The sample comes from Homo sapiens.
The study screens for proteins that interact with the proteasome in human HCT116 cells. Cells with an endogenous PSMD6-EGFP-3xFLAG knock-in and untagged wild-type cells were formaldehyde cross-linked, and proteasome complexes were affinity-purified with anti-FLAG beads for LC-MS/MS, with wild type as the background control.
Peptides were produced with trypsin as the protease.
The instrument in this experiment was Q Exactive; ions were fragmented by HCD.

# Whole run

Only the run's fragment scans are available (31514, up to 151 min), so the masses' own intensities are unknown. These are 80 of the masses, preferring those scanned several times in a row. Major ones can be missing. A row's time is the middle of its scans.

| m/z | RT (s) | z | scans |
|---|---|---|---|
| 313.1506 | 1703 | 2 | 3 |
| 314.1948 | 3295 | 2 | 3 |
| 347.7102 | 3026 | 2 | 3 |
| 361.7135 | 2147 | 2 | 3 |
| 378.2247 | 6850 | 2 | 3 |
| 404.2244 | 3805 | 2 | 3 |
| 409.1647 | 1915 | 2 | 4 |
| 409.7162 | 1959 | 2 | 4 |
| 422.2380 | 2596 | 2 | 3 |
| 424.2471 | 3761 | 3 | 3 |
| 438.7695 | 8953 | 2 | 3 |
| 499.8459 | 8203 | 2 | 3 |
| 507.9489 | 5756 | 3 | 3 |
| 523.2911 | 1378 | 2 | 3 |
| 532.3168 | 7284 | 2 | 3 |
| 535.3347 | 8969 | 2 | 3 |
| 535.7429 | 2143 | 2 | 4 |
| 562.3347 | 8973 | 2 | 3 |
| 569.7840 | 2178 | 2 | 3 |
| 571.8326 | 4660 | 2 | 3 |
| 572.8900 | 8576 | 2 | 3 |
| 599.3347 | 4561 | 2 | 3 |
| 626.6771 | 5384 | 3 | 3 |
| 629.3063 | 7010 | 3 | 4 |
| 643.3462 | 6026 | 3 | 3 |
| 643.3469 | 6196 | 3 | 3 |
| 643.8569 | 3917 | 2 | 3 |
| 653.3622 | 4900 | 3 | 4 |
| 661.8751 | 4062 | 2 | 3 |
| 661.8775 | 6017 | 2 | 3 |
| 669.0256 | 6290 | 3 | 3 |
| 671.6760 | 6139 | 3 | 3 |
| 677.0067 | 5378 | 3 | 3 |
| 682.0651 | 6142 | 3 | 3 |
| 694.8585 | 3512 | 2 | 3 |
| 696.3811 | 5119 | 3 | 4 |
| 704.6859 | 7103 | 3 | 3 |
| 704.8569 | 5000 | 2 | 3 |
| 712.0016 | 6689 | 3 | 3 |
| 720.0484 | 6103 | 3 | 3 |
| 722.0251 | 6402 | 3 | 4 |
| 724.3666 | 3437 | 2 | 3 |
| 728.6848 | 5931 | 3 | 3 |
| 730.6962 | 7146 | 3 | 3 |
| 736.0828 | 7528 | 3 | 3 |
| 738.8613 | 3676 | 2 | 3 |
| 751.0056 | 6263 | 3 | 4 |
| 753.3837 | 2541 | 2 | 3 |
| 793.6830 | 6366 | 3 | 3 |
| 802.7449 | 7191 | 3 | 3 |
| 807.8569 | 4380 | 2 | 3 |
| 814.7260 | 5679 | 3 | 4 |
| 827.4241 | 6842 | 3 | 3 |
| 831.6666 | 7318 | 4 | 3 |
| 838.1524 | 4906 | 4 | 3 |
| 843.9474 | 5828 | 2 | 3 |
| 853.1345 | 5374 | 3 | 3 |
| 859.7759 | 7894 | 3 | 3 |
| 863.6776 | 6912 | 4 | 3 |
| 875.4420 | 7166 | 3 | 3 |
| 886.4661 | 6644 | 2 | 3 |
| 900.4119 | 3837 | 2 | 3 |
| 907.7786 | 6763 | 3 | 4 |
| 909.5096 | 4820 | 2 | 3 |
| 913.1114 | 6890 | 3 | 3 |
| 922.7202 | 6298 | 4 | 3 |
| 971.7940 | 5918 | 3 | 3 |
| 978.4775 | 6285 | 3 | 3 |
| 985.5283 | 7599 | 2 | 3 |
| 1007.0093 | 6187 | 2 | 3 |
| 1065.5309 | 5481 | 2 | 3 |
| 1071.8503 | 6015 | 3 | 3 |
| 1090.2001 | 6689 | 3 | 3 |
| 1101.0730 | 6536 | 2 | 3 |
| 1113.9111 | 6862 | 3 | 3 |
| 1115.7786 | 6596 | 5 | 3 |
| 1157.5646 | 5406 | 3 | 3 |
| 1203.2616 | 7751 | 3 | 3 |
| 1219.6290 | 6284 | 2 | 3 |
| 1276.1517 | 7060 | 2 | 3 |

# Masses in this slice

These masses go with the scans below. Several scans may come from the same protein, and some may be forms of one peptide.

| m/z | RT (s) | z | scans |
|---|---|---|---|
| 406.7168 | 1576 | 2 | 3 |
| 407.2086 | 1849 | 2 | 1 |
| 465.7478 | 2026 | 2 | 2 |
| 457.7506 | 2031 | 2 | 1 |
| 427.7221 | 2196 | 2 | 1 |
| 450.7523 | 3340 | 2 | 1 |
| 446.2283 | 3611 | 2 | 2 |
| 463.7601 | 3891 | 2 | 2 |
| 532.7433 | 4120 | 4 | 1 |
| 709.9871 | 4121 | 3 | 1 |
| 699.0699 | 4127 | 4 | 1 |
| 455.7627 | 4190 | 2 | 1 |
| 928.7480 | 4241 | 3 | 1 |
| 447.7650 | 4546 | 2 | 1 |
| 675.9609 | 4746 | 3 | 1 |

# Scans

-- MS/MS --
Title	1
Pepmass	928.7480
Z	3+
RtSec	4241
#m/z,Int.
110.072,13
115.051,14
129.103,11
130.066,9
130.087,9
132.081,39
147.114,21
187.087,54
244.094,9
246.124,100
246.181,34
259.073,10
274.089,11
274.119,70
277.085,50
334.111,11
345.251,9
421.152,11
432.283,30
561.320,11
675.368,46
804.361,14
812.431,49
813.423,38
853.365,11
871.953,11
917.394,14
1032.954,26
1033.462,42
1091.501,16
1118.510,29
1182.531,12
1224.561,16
Best hit: SWM(+15.99)EGLTLQDYSEHC(+47.98)KHNESVVK
Chance of being right: 0.80
Protein: 26S proteasome non-ATPase regulatory subunit 14 (PSMD14, O00487), if the peptide is right
Assignments: 110.072 immonium H | 129.103 y1-18 | 130.087 y1-17 | 147.114 y1 | 244.094 int(QD) | 246.124 a2 | 246.181 y2 | 259.073 int(M(+15.99)E-18) | 274.119 b2 | 277.085 int(M(+15.99)E) | 345.251 y3 | 421.152 b3 | 432.283 y4 | 561.320 y5 | 675.368 y6 | 804.361 y13^2 | 812.431 y7 | 853.365 y14-17^2 | 917.394 y15-17^2 | 1032.954 y17^2 | 1033.462 y17^2 M+1 | 1091.501 y9 | 1182.531 y20^2

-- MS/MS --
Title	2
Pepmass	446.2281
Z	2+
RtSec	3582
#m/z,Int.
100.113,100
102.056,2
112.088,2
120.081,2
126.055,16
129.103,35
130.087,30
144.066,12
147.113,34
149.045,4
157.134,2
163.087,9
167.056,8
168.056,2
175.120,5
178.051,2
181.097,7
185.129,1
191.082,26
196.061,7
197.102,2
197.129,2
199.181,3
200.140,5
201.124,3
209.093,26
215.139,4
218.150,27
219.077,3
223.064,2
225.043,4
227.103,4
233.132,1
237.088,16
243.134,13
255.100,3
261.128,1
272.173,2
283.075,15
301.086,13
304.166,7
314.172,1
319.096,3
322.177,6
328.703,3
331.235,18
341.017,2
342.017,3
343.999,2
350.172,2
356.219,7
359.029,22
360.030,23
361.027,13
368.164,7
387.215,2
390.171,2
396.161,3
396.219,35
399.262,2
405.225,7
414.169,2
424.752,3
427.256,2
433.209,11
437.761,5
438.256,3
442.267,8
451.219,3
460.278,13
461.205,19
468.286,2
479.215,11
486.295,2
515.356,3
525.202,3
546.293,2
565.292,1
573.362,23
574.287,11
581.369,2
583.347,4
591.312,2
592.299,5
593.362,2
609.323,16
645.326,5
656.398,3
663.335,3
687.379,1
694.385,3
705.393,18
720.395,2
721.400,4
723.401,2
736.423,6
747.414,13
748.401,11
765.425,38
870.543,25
Best hit: (+42.01)-EM(+15.99)LELAK
Chance of being right: 0.90
Protein: 26S proteasome non-ATPase regulatory subunit 14 (PSMD14, O00487)
Assignments: 102.056 immonium E | 129.103 y1-18 | 130.087 y1-17 | 144.066 a1 | 147.113 y1 | 200.140 y2-18 | 201.124 y2-17 | 218.150 y2 | 255.100 b2-64 | 301.086 b2-18 | 314.172 int(ELA) | 319.096 b2 | 331.235 y3 | 356.219 int(LEL) | 390.171 int(M(+15.99)LE) | 414.169 b3-18 | 427.256 int(LELA) | 442.267 y4-18 | 460.278 y4 | 573.362 y5 | 656.398 y6-64 | 720.395 y6

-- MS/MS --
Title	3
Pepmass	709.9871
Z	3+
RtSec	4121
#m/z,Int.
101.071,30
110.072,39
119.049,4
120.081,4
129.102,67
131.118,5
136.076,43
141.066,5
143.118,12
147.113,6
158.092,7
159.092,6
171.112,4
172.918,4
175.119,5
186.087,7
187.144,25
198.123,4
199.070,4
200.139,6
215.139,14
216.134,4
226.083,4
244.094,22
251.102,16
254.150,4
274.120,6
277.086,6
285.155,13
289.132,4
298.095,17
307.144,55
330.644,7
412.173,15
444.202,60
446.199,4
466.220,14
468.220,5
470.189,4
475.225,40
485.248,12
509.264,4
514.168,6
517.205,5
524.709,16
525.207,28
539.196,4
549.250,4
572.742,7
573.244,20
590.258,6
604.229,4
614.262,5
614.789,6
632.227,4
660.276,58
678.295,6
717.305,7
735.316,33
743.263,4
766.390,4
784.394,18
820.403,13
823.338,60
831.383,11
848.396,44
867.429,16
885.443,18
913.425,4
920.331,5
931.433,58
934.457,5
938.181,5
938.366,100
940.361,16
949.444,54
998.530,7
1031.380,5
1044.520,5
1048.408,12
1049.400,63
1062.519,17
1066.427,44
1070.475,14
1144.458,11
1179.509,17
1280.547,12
Best hit: KSWM(+15.99)EGLTLQDYSEHC(+57.02)K
Chance of being right: 0.99
Protein: 26S proteasome non-ATPase regulatory subunit 14 (PSMD14, O00487)
Assignments: 101.071 immonium Q | 110.072 immonium H | 129.102 y1-18 | 136.076 immonium Y | 143.118 int(GL-28) | 147.113 y1 | 159.092 immonium W | 171.112 int(GL) | 187.144 int(LT-28) | 198.123 b2-18 | 215.139 int(LT) | 216.134 b2 | 244.094 int(QD) | 251.102 int(YS) | 274.120 int(SW) | 277.086 int(M(+15.99)E) | 289.132 y2-18 | 298.095 int(HC(+57.02)) | 307.144 y2 | 330.644 y5^2 | 412.173 y6^2 | 444.202 y3 | 466.220 b8-18^2 | 475.225 b8^2 | 485.248 b4-64 | 514.168 int(SEHC(+57.02)) | 517.205 int(YSEH) | 524.709 y8-18^2 | 525.207 y8-17^2 | 549.250 b4 | 573.244 y4 | 590.258 y9^2 | 660.276 y5 | 678.295 b5 | 717.305 b6-18 | 735.316 b6 | 784.394 b7-64 | 820.403 a7 | 823.338 y6 | 848.396 b7 | 885.443 b8-64 | 931.433 b8-18 | 938.366 y7 | 949.444 b8 | 998.530 b9-64 | 1044.520 b9-18 | 1048.408 y8-18 | 1049.400 y8-17 | 1062.519 b9 | 1066.427 y8 | 1179.509 y9 | 1280.547 y10

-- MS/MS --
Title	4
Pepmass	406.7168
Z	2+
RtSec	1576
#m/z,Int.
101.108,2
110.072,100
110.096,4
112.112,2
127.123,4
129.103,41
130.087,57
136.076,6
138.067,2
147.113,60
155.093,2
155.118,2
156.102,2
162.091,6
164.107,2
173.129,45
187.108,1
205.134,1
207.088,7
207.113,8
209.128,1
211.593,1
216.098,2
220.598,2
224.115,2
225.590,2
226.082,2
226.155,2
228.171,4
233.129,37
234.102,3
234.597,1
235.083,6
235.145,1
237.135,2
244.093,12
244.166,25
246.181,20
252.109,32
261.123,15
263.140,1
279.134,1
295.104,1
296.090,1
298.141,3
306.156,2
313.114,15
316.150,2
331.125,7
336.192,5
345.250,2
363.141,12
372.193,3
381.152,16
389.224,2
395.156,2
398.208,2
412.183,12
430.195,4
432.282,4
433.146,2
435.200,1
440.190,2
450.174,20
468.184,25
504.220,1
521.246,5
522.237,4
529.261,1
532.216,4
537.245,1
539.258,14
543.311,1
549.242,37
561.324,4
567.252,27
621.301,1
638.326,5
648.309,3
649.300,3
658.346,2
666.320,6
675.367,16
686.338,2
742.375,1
Best hit: HNESVVK
Chance of being right: 0.99
Protein: 26S proteasome non-ATPase regulatory subunit 14 (PSMD14, O00487)
Assignments: 101.108 immonium K | 110.072 immonium H | 129.103 y1-18 | 130.087 y1-17 | 147.113 y1 | 187.108 int(SV) | 216.098 int(NE-28) | 224.115 a2 | 225.590 b4-18^2 | 226.082 b4-17^2 | 228.171 y2-18 | 234.597 b4^2 | 235.083 b2-17 | 244.093 int(NE) | 246.181 y2 | 252.109 b2 | 298.141 int(ESV-18) | 313.114 int(NES-18) | 316.150 int(ESV) | 331.125 int(NES) | 345.250 y3 | 363.141 b3-18 | 381.152 b3 | 398.208 p-17^2 | 430.195 int(NESV) | 432.282 y4 | 440.190 a4 | 450.174 b4-18 | 468.184 b4 | 539.258 a5 | 543.311 y5-18 | 549.242 b5-18 | 561.324 y5 | 567.252 b5 | 638.326 a6 | 648.309 b6-18 | 649.300 b6-17 | 658.346 y6-17 | 666.320 b6 | 675.367 y6

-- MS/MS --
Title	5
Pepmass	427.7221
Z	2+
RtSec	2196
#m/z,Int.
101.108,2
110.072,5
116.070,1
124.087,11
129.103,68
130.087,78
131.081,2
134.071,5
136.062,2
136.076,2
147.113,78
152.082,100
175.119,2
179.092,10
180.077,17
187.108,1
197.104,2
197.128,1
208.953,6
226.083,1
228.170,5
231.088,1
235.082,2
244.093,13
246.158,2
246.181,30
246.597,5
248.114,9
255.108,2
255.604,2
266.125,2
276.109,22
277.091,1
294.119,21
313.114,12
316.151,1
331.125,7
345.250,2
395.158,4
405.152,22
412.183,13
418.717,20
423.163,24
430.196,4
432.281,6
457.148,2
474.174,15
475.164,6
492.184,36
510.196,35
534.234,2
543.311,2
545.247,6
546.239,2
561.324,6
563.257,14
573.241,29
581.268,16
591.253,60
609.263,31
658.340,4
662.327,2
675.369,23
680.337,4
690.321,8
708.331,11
Against scan 4, this peptide measures about 42.01 Da heavier. The peaks in common include that scan's y1, y2, y3, y4, y5 and y6. Shifted by that mass, divided by the ion's charge: that scan's b2 to 294.119, b3 to 423.163, b4 to 510.196, b4^2 to 255.604, b5 to 609.263.
Best hit: (+42.01)-HNESVVK
Chance of being right: 0.90
Protein: 26S proteasome non-ATPase regulatory subunit 14 (PSMD14, O00487)
Assignments: 101.108 immonium K | 110.072 immonium H | 129.103 y1-18 | 130.087 y1-17 | 147.113 y1 | 152.082 a1 | 180.077 b1 | 187.108 int(SV) | 226.083 int(NE-18) | 228.170 y2-18 | 244.093 int(NE) | 246.181 y2 | 246.597 b4-18^2 | 255.604 b4^2 | 266.125 a2 | 276.109 b2-18 | 277.091 b2-17 | 294.119 b2 | 313.114 int(NES-18) | 316.151 int(ESV) | 331.125 int(NES) | 345.250 y3 | 405.152 b3-18 | 418.717 p-18^2 | 423.163 b3 | 430.196 int(NESV) | 432.281 y4 | 492.184 b4-18 | 510.196 b4 | 543.311 y5-18 | 561.324 y5 | 581.268 a5 | 591.253 b5-18 | 609.263 b5 | 658.340 y6-17 | 675.369 y6 | 680.337 a6 | 690.321 b6-18 | 708.331 b6

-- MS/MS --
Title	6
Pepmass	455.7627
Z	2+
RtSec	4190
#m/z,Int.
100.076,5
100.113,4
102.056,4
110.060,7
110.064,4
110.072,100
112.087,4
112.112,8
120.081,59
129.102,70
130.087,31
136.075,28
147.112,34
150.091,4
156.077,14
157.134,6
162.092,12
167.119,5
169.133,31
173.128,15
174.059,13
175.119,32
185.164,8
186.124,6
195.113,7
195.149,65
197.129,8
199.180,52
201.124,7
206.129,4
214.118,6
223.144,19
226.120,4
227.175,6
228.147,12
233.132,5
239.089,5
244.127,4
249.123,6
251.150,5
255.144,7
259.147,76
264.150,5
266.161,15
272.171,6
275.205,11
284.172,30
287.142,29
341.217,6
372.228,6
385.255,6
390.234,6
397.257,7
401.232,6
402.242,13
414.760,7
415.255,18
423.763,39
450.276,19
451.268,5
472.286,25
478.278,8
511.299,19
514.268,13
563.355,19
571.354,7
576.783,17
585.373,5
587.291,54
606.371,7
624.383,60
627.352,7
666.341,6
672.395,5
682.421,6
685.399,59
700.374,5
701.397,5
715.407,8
Best hit: (+26.02)-M(+15.99)LLNLHK
Chance of being right: 0.90
Protein: 26S proteasome non-ATPase regulatory subunit 14 (PSMD14, O00487)
Assignments: 110.072 immonium H | 129.102 y1-18 | 130.087 y1-17 | 147.112 y1 | 174.059 b1 | 223.144 b2-64 | 259.147 a2 | 266.161 y2-18 | 284.172 y2 | 287.142 b2 | 341.217 int(LLN) | 372.228 a3 | 397.257 y3 | 423.763 p-64^2 | 478.278 int(LNLH) | 511.299 y4 | 514.268 b4 | 563.355 b5-64 | 624.383 y5 | 627.352 b5

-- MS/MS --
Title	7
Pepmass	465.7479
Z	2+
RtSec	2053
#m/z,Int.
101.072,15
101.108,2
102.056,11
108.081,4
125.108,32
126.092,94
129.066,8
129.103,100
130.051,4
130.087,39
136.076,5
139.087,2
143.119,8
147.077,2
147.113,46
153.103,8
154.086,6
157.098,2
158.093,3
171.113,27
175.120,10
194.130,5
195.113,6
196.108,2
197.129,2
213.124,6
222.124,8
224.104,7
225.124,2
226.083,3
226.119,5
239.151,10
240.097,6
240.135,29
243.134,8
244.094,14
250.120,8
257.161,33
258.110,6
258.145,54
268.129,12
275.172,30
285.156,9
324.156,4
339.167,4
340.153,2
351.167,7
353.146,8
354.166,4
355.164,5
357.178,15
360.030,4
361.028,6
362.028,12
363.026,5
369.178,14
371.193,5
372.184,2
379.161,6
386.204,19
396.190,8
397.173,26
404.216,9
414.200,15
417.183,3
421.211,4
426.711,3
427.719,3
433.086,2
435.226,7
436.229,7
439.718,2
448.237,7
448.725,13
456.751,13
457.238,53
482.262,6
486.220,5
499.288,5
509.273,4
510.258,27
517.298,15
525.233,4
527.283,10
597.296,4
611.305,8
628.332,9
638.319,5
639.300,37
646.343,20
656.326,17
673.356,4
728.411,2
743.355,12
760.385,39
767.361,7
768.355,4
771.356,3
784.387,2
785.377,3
Best hit: (+42.01)-KNELEQK
Chance of being right: 0.90
Protein: 26S proteasome non-ATPase regulatory subunit 14 (PSMD14, O00487)
Assignments: 101.072 immonium Q | 101.108 immonium K | 102.056 immonium E | 129.103 y1-18 | 130.087 y1-17 | 143.119 a1 | 147.113 y1 | 171.113 b1 | 225.124 int(EL-18) | 226.083 int(NE-18) | 240.097 int(EQ-18) | 243.134 int(EL) | 244.094 int(NE) | 257.161 a2 | 258.110 int(EQ) | 258.145 y2-17 | 268.129 b2-17 | 275.172 y2 | 285.156 b2 | 339.167 int(NEL-18) | 357.178 int(NEL) | 371.193 int(LEQ) | 372.184 y6-17^2 | 386.204 a3 | 396.190 b3-18 | 397.173 b3-17 | 404.216 y3 | 414.200 b3 | 457.238 p-17^2 | 486.220 int(NELE) | 499.288 y4-18 | 509.273 b4-18 | 510.258 b4-17 | 517.298 y4 | 527.283 b4 | 628.332 y5-18 | 638.319 b5-18 | 639.300 b5-17 | 646.343 y5 | 656.326 b5 | 743.355 y6-17 | 760.385 y6 | 767.361 b6-17 | 784.387 b6

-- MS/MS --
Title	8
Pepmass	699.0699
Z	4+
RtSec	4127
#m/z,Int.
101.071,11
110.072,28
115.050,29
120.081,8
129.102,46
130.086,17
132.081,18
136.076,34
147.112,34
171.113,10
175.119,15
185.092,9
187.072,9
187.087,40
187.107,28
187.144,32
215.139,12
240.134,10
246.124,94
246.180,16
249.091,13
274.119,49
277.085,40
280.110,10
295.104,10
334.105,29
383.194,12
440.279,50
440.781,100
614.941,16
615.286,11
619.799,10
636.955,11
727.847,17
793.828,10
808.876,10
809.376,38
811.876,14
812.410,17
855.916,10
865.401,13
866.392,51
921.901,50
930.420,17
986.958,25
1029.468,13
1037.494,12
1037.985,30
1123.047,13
Best hit: SWM(+15.99)EGLTLQDYSEHC(+57.02)KHNESVVK
Chance of being right: 0.90
Protein: 26S proteasome non-ATPase regulatory subunit 14 (PSMD14, O00487)
Assignments: 101.071 immonium Q | 110.072 immonium H | 129.102 y1-18 | 130.086 y1-17 | 136.076 immonium Y | 147.112 y1 | 246.124 a2 | 246.180 y2 | 274.119 b2 | 334.105 int(M(+15.99)EG) | 808.876 y13^2 | 866.392 y14^2 | 921.901 y15-17^2 | 930.420 y15^2 | 986.958 y16^2 | 1037.494 y17^2

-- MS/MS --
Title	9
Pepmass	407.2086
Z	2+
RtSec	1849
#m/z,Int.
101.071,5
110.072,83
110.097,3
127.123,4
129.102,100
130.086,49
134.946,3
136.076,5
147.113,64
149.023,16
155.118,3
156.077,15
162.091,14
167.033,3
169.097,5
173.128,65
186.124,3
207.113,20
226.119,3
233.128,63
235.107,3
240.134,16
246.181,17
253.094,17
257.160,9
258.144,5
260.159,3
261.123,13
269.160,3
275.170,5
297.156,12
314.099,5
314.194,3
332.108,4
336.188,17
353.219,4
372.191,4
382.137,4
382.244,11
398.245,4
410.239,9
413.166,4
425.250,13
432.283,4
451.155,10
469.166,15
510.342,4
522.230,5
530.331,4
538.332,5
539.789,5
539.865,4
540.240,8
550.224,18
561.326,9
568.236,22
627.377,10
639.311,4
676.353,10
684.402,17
Relative to scan 4, the neutral mass is about 0.98 Da heavier. Recurring here: that scan's y1, y2, y4 and y5. Moved by the same mass: that scan's b2 to 253.094, b3 to 382.137, b4 to 469.166, b5 to 568.236, y6 to 676.353.
Best hit: HN(+0.98)ESVVK
Chance of being right: 0.99
Protein: 26S proteasome non-ATPase regulatory subunit 14 (PSMD14, O00487)
Assignments: 110.072 immonium H | 129.102 y1-18 | 130.086 y1-17 | 147.113 y1 | 246.181 y2 | 253.094 b2 | 314.099 int(N(+0.98)ES-18) | 332.108 int(N(+0.98)ES) | 382.137 b3 | 432.283 y4 | 451.155 b4-18 | 469.166 b4 | 540.240 a5 | 550.224 b5-18 | 561.326 y5 | 568.236 b5 | 676.353 y6

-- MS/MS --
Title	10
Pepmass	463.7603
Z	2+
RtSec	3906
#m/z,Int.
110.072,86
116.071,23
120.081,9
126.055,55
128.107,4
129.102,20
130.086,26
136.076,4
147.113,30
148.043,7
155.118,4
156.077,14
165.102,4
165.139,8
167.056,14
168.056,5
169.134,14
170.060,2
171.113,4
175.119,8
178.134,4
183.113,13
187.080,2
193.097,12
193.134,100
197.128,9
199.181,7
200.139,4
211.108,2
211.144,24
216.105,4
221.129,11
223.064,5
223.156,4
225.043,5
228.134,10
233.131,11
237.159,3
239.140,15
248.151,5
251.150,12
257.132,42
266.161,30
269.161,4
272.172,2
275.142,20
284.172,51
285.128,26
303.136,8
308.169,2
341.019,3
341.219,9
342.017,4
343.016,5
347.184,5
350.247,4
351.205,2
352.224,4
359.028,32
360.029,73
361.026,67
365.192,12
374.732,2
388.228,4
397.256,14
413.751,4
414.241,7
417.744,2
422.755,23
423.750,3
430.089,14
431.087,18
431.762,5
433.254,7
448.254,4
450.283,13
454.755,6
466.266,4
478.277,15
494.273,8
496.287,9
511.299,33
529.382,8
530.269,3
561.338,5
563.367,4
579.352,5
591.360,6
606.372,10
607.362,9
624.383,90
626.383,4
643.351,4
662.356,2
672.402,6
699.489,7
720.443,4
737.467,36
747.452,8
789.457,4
Against scan 6, this peptide measures about 16.00 Da heavier. Shared peaks include scan 6's y1, y2, y3, y4 and y5. Moved by the same mass: scan 6's b2 to 303.136, b4 to 530.269, b5 to 643.351.
Best hit: (+42.01)-M(+15.99)LLNLHK
Chance of being right: 0.90
Protein: 26S proteasome non-ATPase regulatory subunit 14 (PSMD14, O00487)
Assignments: 110.072 immonium H | 129.102 y1-18 | 130.086 y1-17 | 147.113 y1 | 239.140 b2-64 | 266.161 y2-18 | 275.142 a2 | 284.172 y2 | 285.128 b2-18 | 303.136 b2 | 341.219 int(LLN) | 352.224 b3-64 | 365.192 int(NLH) | 388.228 a3 | 397.256 y3 | 431.762 p-64^2 | 454.755 p-18^2 | 466.266 b4-64 | 478.277 int(LNLH) | 494.273 y4-17 | 511.299 y4 | 530.269 b4 | 579.352 b5-64 | 607.362 y5-17 | 624.383 y5 | 643.351 b5 | 720.443 y6-17 | 737.467 y6

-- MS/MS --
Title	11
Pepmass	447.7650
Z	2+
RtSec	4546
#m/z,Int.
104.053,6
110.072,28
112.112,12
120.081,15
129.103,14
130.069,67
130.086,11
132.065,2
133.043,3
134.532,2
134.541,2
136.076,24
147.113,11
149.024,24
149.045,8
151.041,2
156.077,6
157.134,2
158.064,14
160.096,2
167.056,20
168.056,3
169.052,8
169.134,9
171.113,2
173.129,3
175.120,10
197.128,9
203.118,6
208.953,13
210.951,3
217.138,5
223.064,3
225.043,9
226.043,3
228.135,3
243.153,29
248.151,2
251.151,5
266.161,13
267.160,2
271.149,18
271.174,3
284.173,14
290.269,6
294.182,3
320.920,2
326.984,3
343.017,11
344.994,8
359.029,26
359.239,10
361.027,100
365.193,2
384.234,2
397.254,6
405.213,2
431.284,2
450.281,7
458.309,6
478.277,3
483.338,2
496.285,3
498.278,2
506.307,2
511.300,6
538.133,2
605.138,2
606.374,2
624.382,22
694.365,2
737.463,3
Compared with scan 6, the neutral mass is about 16.00 Da lighter. The peaks in common include scan 6's y1, y2, y3, y4 and y5. Moved by the same mass: that scan's b1 to 158.064, b2 to 271.149, b4 to 498.278.
Best hit: (+26.02)-MLLNLHK
Chance of being right: 0.85
Protein: 26S proteasome non-ATPase regulatory subunit 14 (PSMD14, O00487)
Assignments: 104.053 immonium M | 110.072 immonium H | 129.103 y1-18 | 130.069 a1 | 130.086 y1-17 | 147.113 y1 | 158.064 b1 | 243.153 a2 | 266.161 y2-18 | 271.149 b2 | 284.173 y2 | 365.193 int(NLH) | 384.234 b3 | 397.254 y3 | 478.277 int(LNLH) | 498.278 b4 | 511.300 y4 | 624.382 y5 | 737.463 y6

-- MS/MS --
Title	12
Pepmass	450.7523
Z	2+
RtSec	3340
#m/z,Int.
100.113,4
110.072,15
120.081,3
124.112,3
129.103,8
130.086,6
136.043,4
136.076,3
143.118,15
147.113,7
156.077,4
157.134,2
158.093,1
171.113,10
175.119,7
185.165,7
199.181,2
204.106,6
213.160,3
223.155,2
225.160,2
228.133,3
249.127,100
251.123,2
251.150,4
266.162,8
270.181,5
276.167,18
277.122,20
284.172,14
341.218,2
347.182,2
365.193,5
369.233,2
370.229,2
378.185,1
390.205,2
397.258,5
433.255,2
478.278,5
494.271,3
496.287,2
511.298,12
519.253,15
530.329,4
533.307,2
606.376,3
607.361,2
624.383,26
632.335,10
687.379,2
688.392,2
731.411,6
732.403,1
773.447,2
Against scan 11, the neutral mass is about 5.97 Da heavier. The peaks in common include scan 11's y1, y2, y3, y4 and y5. Moved by the same mass: scan 11's b2 to 277.122, b3 to 390.205.
Best hit: M(+31.99)LLNLHK
Chance of being right: 0.90
Protein: 26S proteasome non-ATPase regulatory subunit 14 (PSMD14, O00487)
Assignments: 110.072 immonium H | 129.103 y1-18 | 130.086 y1-17 | 136.043 a1 | 147.113 y1 | 223.155 int(LH-28) | 228.133 int(LN) | 249.127 a2 | 251.150 int(LH) | 266.162 y2-18 | 277.122 b2 | 284.172 y2 | 341.218 int(LLN) | 365.193 int(NLH) | 369.233 y6^2 | 390.205 b3 | 397.258 y3 | 478.278 int(LNLH) | 494.271 y4-17 | 511.298 y4 | 607.361 y5-17 | 624.383 y5

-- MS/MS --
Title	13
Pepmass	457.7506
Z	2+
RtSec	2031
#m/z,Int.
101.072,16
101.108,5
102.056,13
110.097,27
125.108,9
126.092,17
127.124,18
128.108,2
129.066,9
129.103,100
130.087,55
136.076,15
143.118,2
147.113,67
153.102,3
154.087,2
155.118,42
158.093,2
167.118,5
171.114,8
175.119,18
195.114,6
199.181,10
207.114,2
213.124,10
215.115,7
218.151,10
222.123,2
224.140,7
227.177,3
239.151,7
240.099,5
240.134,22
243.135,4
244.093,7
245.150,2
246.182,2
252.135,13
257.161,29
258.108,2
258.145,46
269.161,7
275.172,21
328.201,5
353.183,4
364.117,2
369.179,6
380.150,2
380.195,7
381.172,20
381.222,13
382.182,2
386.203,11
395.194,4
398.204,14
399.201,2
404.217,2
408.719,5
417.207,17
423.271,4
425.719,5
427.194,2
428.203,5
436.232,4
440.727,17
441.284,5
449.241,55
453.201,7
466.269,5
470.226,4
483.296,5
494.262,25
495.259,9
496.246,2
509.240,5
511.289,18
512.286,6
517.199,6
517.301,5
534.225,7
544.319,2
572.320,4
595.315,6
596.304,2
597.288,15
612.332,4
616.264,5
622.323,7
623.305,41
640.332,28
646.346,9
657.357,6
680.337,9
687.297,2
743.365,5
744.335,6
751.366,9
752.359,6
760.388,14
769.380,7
Relative to scan 7, the neutral mass is about 15.99 Da lighter. Shared peaks include scan 7's y1, y2, y3, y4, y5 and y6. Moved by the same mass: that scan's b1 to 155.118, b2 to 269.161, b3 to 398.204, b4 to 511.289, b5 to 640.332.
Best hit: (+26.02)-KNELEQK
Chance of being right: 0.90
Protein: 26S proteasome non-ATPase regulatory subunit 14 (PSMD14, O00487)
Assignments: 101.072 immonium Q | 101.108 immonium K | 102.056 immonium E | 127.124 a1 | 129.103 y1-18 | 130.087 y1-17 | 147.113 y1 | 155.118 b1 | 240.099 int(EQ-18) | 243.135 int(EL) | 244.093 int(NE) | 252.135 b2-17 | 257.161 y2-18 | 258.108 int(EQ) | 258.145 y2-17 | 269.161 b2 | 275.172 y2 | 380.195 b3-18 | 386.203 y3-18 | 398.204 b3 | 404.217 y3 | 449.241 p-17^2 | 483.296 a4 | 494.262 b4-17 | 511.289 b4 | 517.301 y4 | 622.323 b5-18 | 623.305 b5-17 | 640.332 b5 | 646.346 y5 | 743.365 y6-17 | 751.366 b6-17 | 760.388 y6

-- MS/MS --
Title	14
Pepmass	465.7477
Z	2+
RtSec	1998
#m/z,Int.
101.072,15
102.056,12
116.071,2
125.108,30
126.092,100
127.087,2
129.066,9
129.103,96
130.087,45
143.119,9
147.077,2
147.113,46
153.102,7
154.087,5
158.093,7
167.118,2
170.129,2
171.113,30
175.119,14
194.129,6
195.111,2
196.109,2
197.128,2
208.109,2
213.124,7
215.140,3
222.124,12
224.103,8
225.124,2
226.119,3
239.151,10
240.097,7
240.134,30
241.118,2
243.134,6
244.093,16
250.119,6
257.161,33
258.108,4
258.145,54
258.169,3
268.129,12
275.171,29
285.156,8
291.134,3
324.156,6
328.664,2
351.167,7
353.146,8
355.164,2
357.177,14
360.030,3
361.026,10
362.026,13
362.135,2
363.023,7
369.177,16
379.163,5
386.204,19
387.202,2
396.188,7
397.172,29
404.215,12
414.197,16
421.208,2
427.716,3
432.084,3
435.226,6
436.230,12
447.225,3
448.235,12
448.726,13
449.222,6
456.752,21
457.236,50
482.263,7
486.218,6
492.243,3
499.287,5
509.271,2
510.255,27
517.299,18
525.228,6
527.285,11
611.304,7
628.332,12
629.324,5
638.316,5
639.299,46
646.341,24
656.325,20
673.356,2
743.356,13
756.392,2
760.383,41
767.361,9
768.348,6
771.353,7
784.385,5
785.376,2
The same precursor as scan 7. Recurring here: that scan's b5, b6, y1, y2, y3, y4, y5 and y6.
Best hit: (+42.01)-KNELEQK
Chance of being right: 0.90
Protein: 26S proteasome non-ATPase regulatory subunit 14 (PSMD14, O00487)
Assignments: 101.072 immonium Q | 102.056 immonium E | 129.103 y1-18 | 130.087 y1-17 | 143.119 a1 | 147.113 y1 | 171.113 b1 | 215.140 int(EL-28) | 225.124 int(EL-18) | 240.097 int(EQ-18) | 243.134 int(EL) | 244.093 int(NE) | 257.161 a2 | 258.108 int(EQ) | 258.145 y2-17 | 268.129 b2-17 | 275.171 y2 | 285.156 b2 | 328.664 b5^2 | 357.177 int(NEL) | 386.204 a3 | 396.188 b3-18 | 397.172 b3-17 | 404.215 y3 | 414.197 b3 | 457.236 p-17^2 | 486.218 int(NELE) | 499.287 y4-18 | 509.271 b4-18 | 510.255 b4-17 | 517.299 y4 | 527.285 b4 | 628.332 y5-18 | 638.316 b5-18 | 639.299 b5-17 | 646.341 y5 | 656.325 b5 | 743.356 y6-17 | 756.392 a6 | 760.383 y6 | 767.361 b6-17 | 784.385 b6

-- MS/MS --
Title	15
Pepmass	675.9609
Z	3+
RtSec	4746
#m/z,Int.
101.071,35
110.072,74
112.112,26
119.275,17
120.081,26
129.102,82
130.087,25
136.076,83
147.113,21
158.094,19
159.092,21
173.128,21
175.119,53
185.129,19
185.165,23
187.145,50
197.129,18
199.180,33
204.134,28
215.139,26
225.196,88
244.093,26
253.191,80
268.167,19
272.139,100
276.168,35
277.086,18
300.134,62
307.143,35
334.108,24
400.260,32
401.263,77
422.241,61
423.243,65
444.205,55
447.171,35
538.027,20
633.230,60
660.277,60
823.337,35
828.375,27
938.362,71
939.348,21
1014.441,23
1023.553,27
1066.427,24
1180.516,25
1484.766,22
Compared with scan 3, this peptide measures about 102.08 Da lighter. The peaks in common include that scan's y1, y2, y3, y5, y6, y7 and y8. Shifted by that mass: that scan's b4 to 447.171 (b3 here), b6 to 633.230 (b5 here).
Best hit: (+26.02)-SWM(+15.99)EGLTLQDYSEHC(+57.02)K
Chance of being right: 0.90
Protein: 26S proteasome non-ATPase regulatory subunit 14 (PSMD14, O00487)
Assignments: 101.071 immonium Q | 110.072 immonium H | 129.102 y1-18 | 130.087 y1-17 | 136.076 immonium Y | 147.113 y1 | 159.092 immonium W | 272.139 a2 | 300.134 b2 | 307.143 y2 | 334.108 int(M(+15.99)EG) | 444.205 y3 | 447.171 b3 | 633.230 b5 | 660.277 y5 | 823.337 y6 | 938.362 y7 | 1066.427 y8

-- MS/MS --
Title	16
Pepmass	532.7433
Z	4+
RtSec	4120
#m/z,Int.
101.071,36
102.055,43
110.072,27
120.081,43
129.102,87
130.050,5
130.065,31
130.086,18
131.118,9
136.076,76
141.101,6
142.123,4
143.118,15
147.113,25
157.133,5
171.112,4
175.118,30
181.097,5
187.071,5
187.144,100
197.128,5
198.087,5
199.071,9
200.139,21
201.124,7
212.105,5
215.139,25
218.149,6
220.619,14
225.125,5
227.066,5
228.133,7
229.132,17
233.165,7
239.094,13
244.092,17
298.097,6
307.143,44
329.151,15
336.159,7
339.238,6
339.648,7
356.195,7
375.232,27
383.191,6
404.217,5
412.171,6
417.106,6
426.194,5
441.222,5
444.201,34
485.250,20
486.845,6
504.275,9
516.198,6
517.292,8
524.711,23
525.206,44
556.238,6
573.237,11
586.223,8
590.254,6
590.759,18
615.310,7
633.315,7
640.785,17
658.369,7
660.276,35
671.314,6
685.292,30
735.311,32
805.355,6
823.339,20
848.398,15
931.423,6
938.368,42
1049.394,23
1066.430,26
The same neutral mass as scan 3, in a different charge state and at about the same time. The peaks in common include scan 3's y3, y4, y5, y6, y6^2, y7, y8 and y9^2.
Best hit: KSWM(+15.99)EGLTLQDYSEHC(+57.02)K
Chance of being right: 0.98
Protein: 26S proteasome non-ATPase regulatory subunit 14 (PSMD14, O00487)
Assignments: 101.071 immonium Q | 102.055 immonium E | 110.072 immonium H | 129.102 y1-18 | 130.086 y1-17 | 136.076 immonium Y | 147.113 y1 | 307.143 y2 | 339.648 b5^2 | 412.171 y6^2 | 426.194 y3-18 | 444.201 y3 | 485.250 b4-64 | 524.711 y8-18^2 | 525.206 y8-17^2 | 573.237 y4 | 590.254 y9^2 | 640.785 y10^2 | 660.276 y5 | 671.314 b6-64 | 735.311 b6 | 823.339 y6 | 848.398 b7 | 931.423 b8-18 | 938.368 y7 | 1049.394 y8-17 | 1066.430 y8

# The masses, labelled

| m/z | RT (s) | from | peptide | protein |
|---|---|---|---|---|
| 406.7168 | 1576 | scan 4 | HNESVVK | PSMD14 |
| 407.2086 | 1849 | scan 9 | HN(+0.98)ESVVK | PSMD14 |
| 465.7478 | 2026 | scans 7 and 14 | (+42.01)-KNELEQK | PSMD14 |
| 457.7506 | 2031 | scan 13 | (+26.02)-KNELEQK | PSMD14 |
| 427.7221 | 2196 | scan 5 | (+42.01)-HNESVVK | PSMD14 |
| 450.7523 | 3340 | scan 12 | M(+31.99)LLNLHK | PSMD14 |
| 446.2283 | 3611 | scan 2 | (+42.01)-EM(+15.99)LELAK | PSMD14 |
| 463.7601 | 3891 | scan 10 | (+42.01)-M(+15.99)LLNLHK | PSMD14 |
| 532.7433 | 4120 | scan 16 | KSWM(+15.99)EGLTLQDYSEHC(+57.02)K | PSMD14 |
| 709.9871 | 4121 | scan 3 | KSWM(+15.99)EGLTLQDYSEHC(+57.02)K | PSMD14 |
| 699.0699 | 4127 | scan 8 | SWM(+15.99)EGLTLQDYSEHC(+57.02)KHNESVVK | PSMD14 |
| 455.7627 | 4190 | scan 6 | (+26.02)-M(+15.99)LLNLHK | PSMD14 |
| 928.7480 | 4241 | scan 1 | SWM(+15.99)EGLTLQDYSEHC(+47.98)KHNESVVK (uncertain) | PSMD14, if the peptide is right |
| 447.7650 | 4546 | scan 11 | (+26.02)-MLLNLHK | PSMD14 |
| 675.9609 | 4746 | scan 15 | (+26.02)-SWM(+15.99)EGLTLQDYSEHC(+57.02)K | PSMD14 |

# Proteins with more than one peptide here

- Scans 2, 3, 4, 5, 6, 7, 8, 9, 10, 11, 12, 13, 14, 15 and 16: 7 peptides of 26S proteasome non-ATPase regulatory subunit 14 (PSMD14, O00487). These scans cover residues 209-253 of its 310 residues. Scan 1 may belong here too.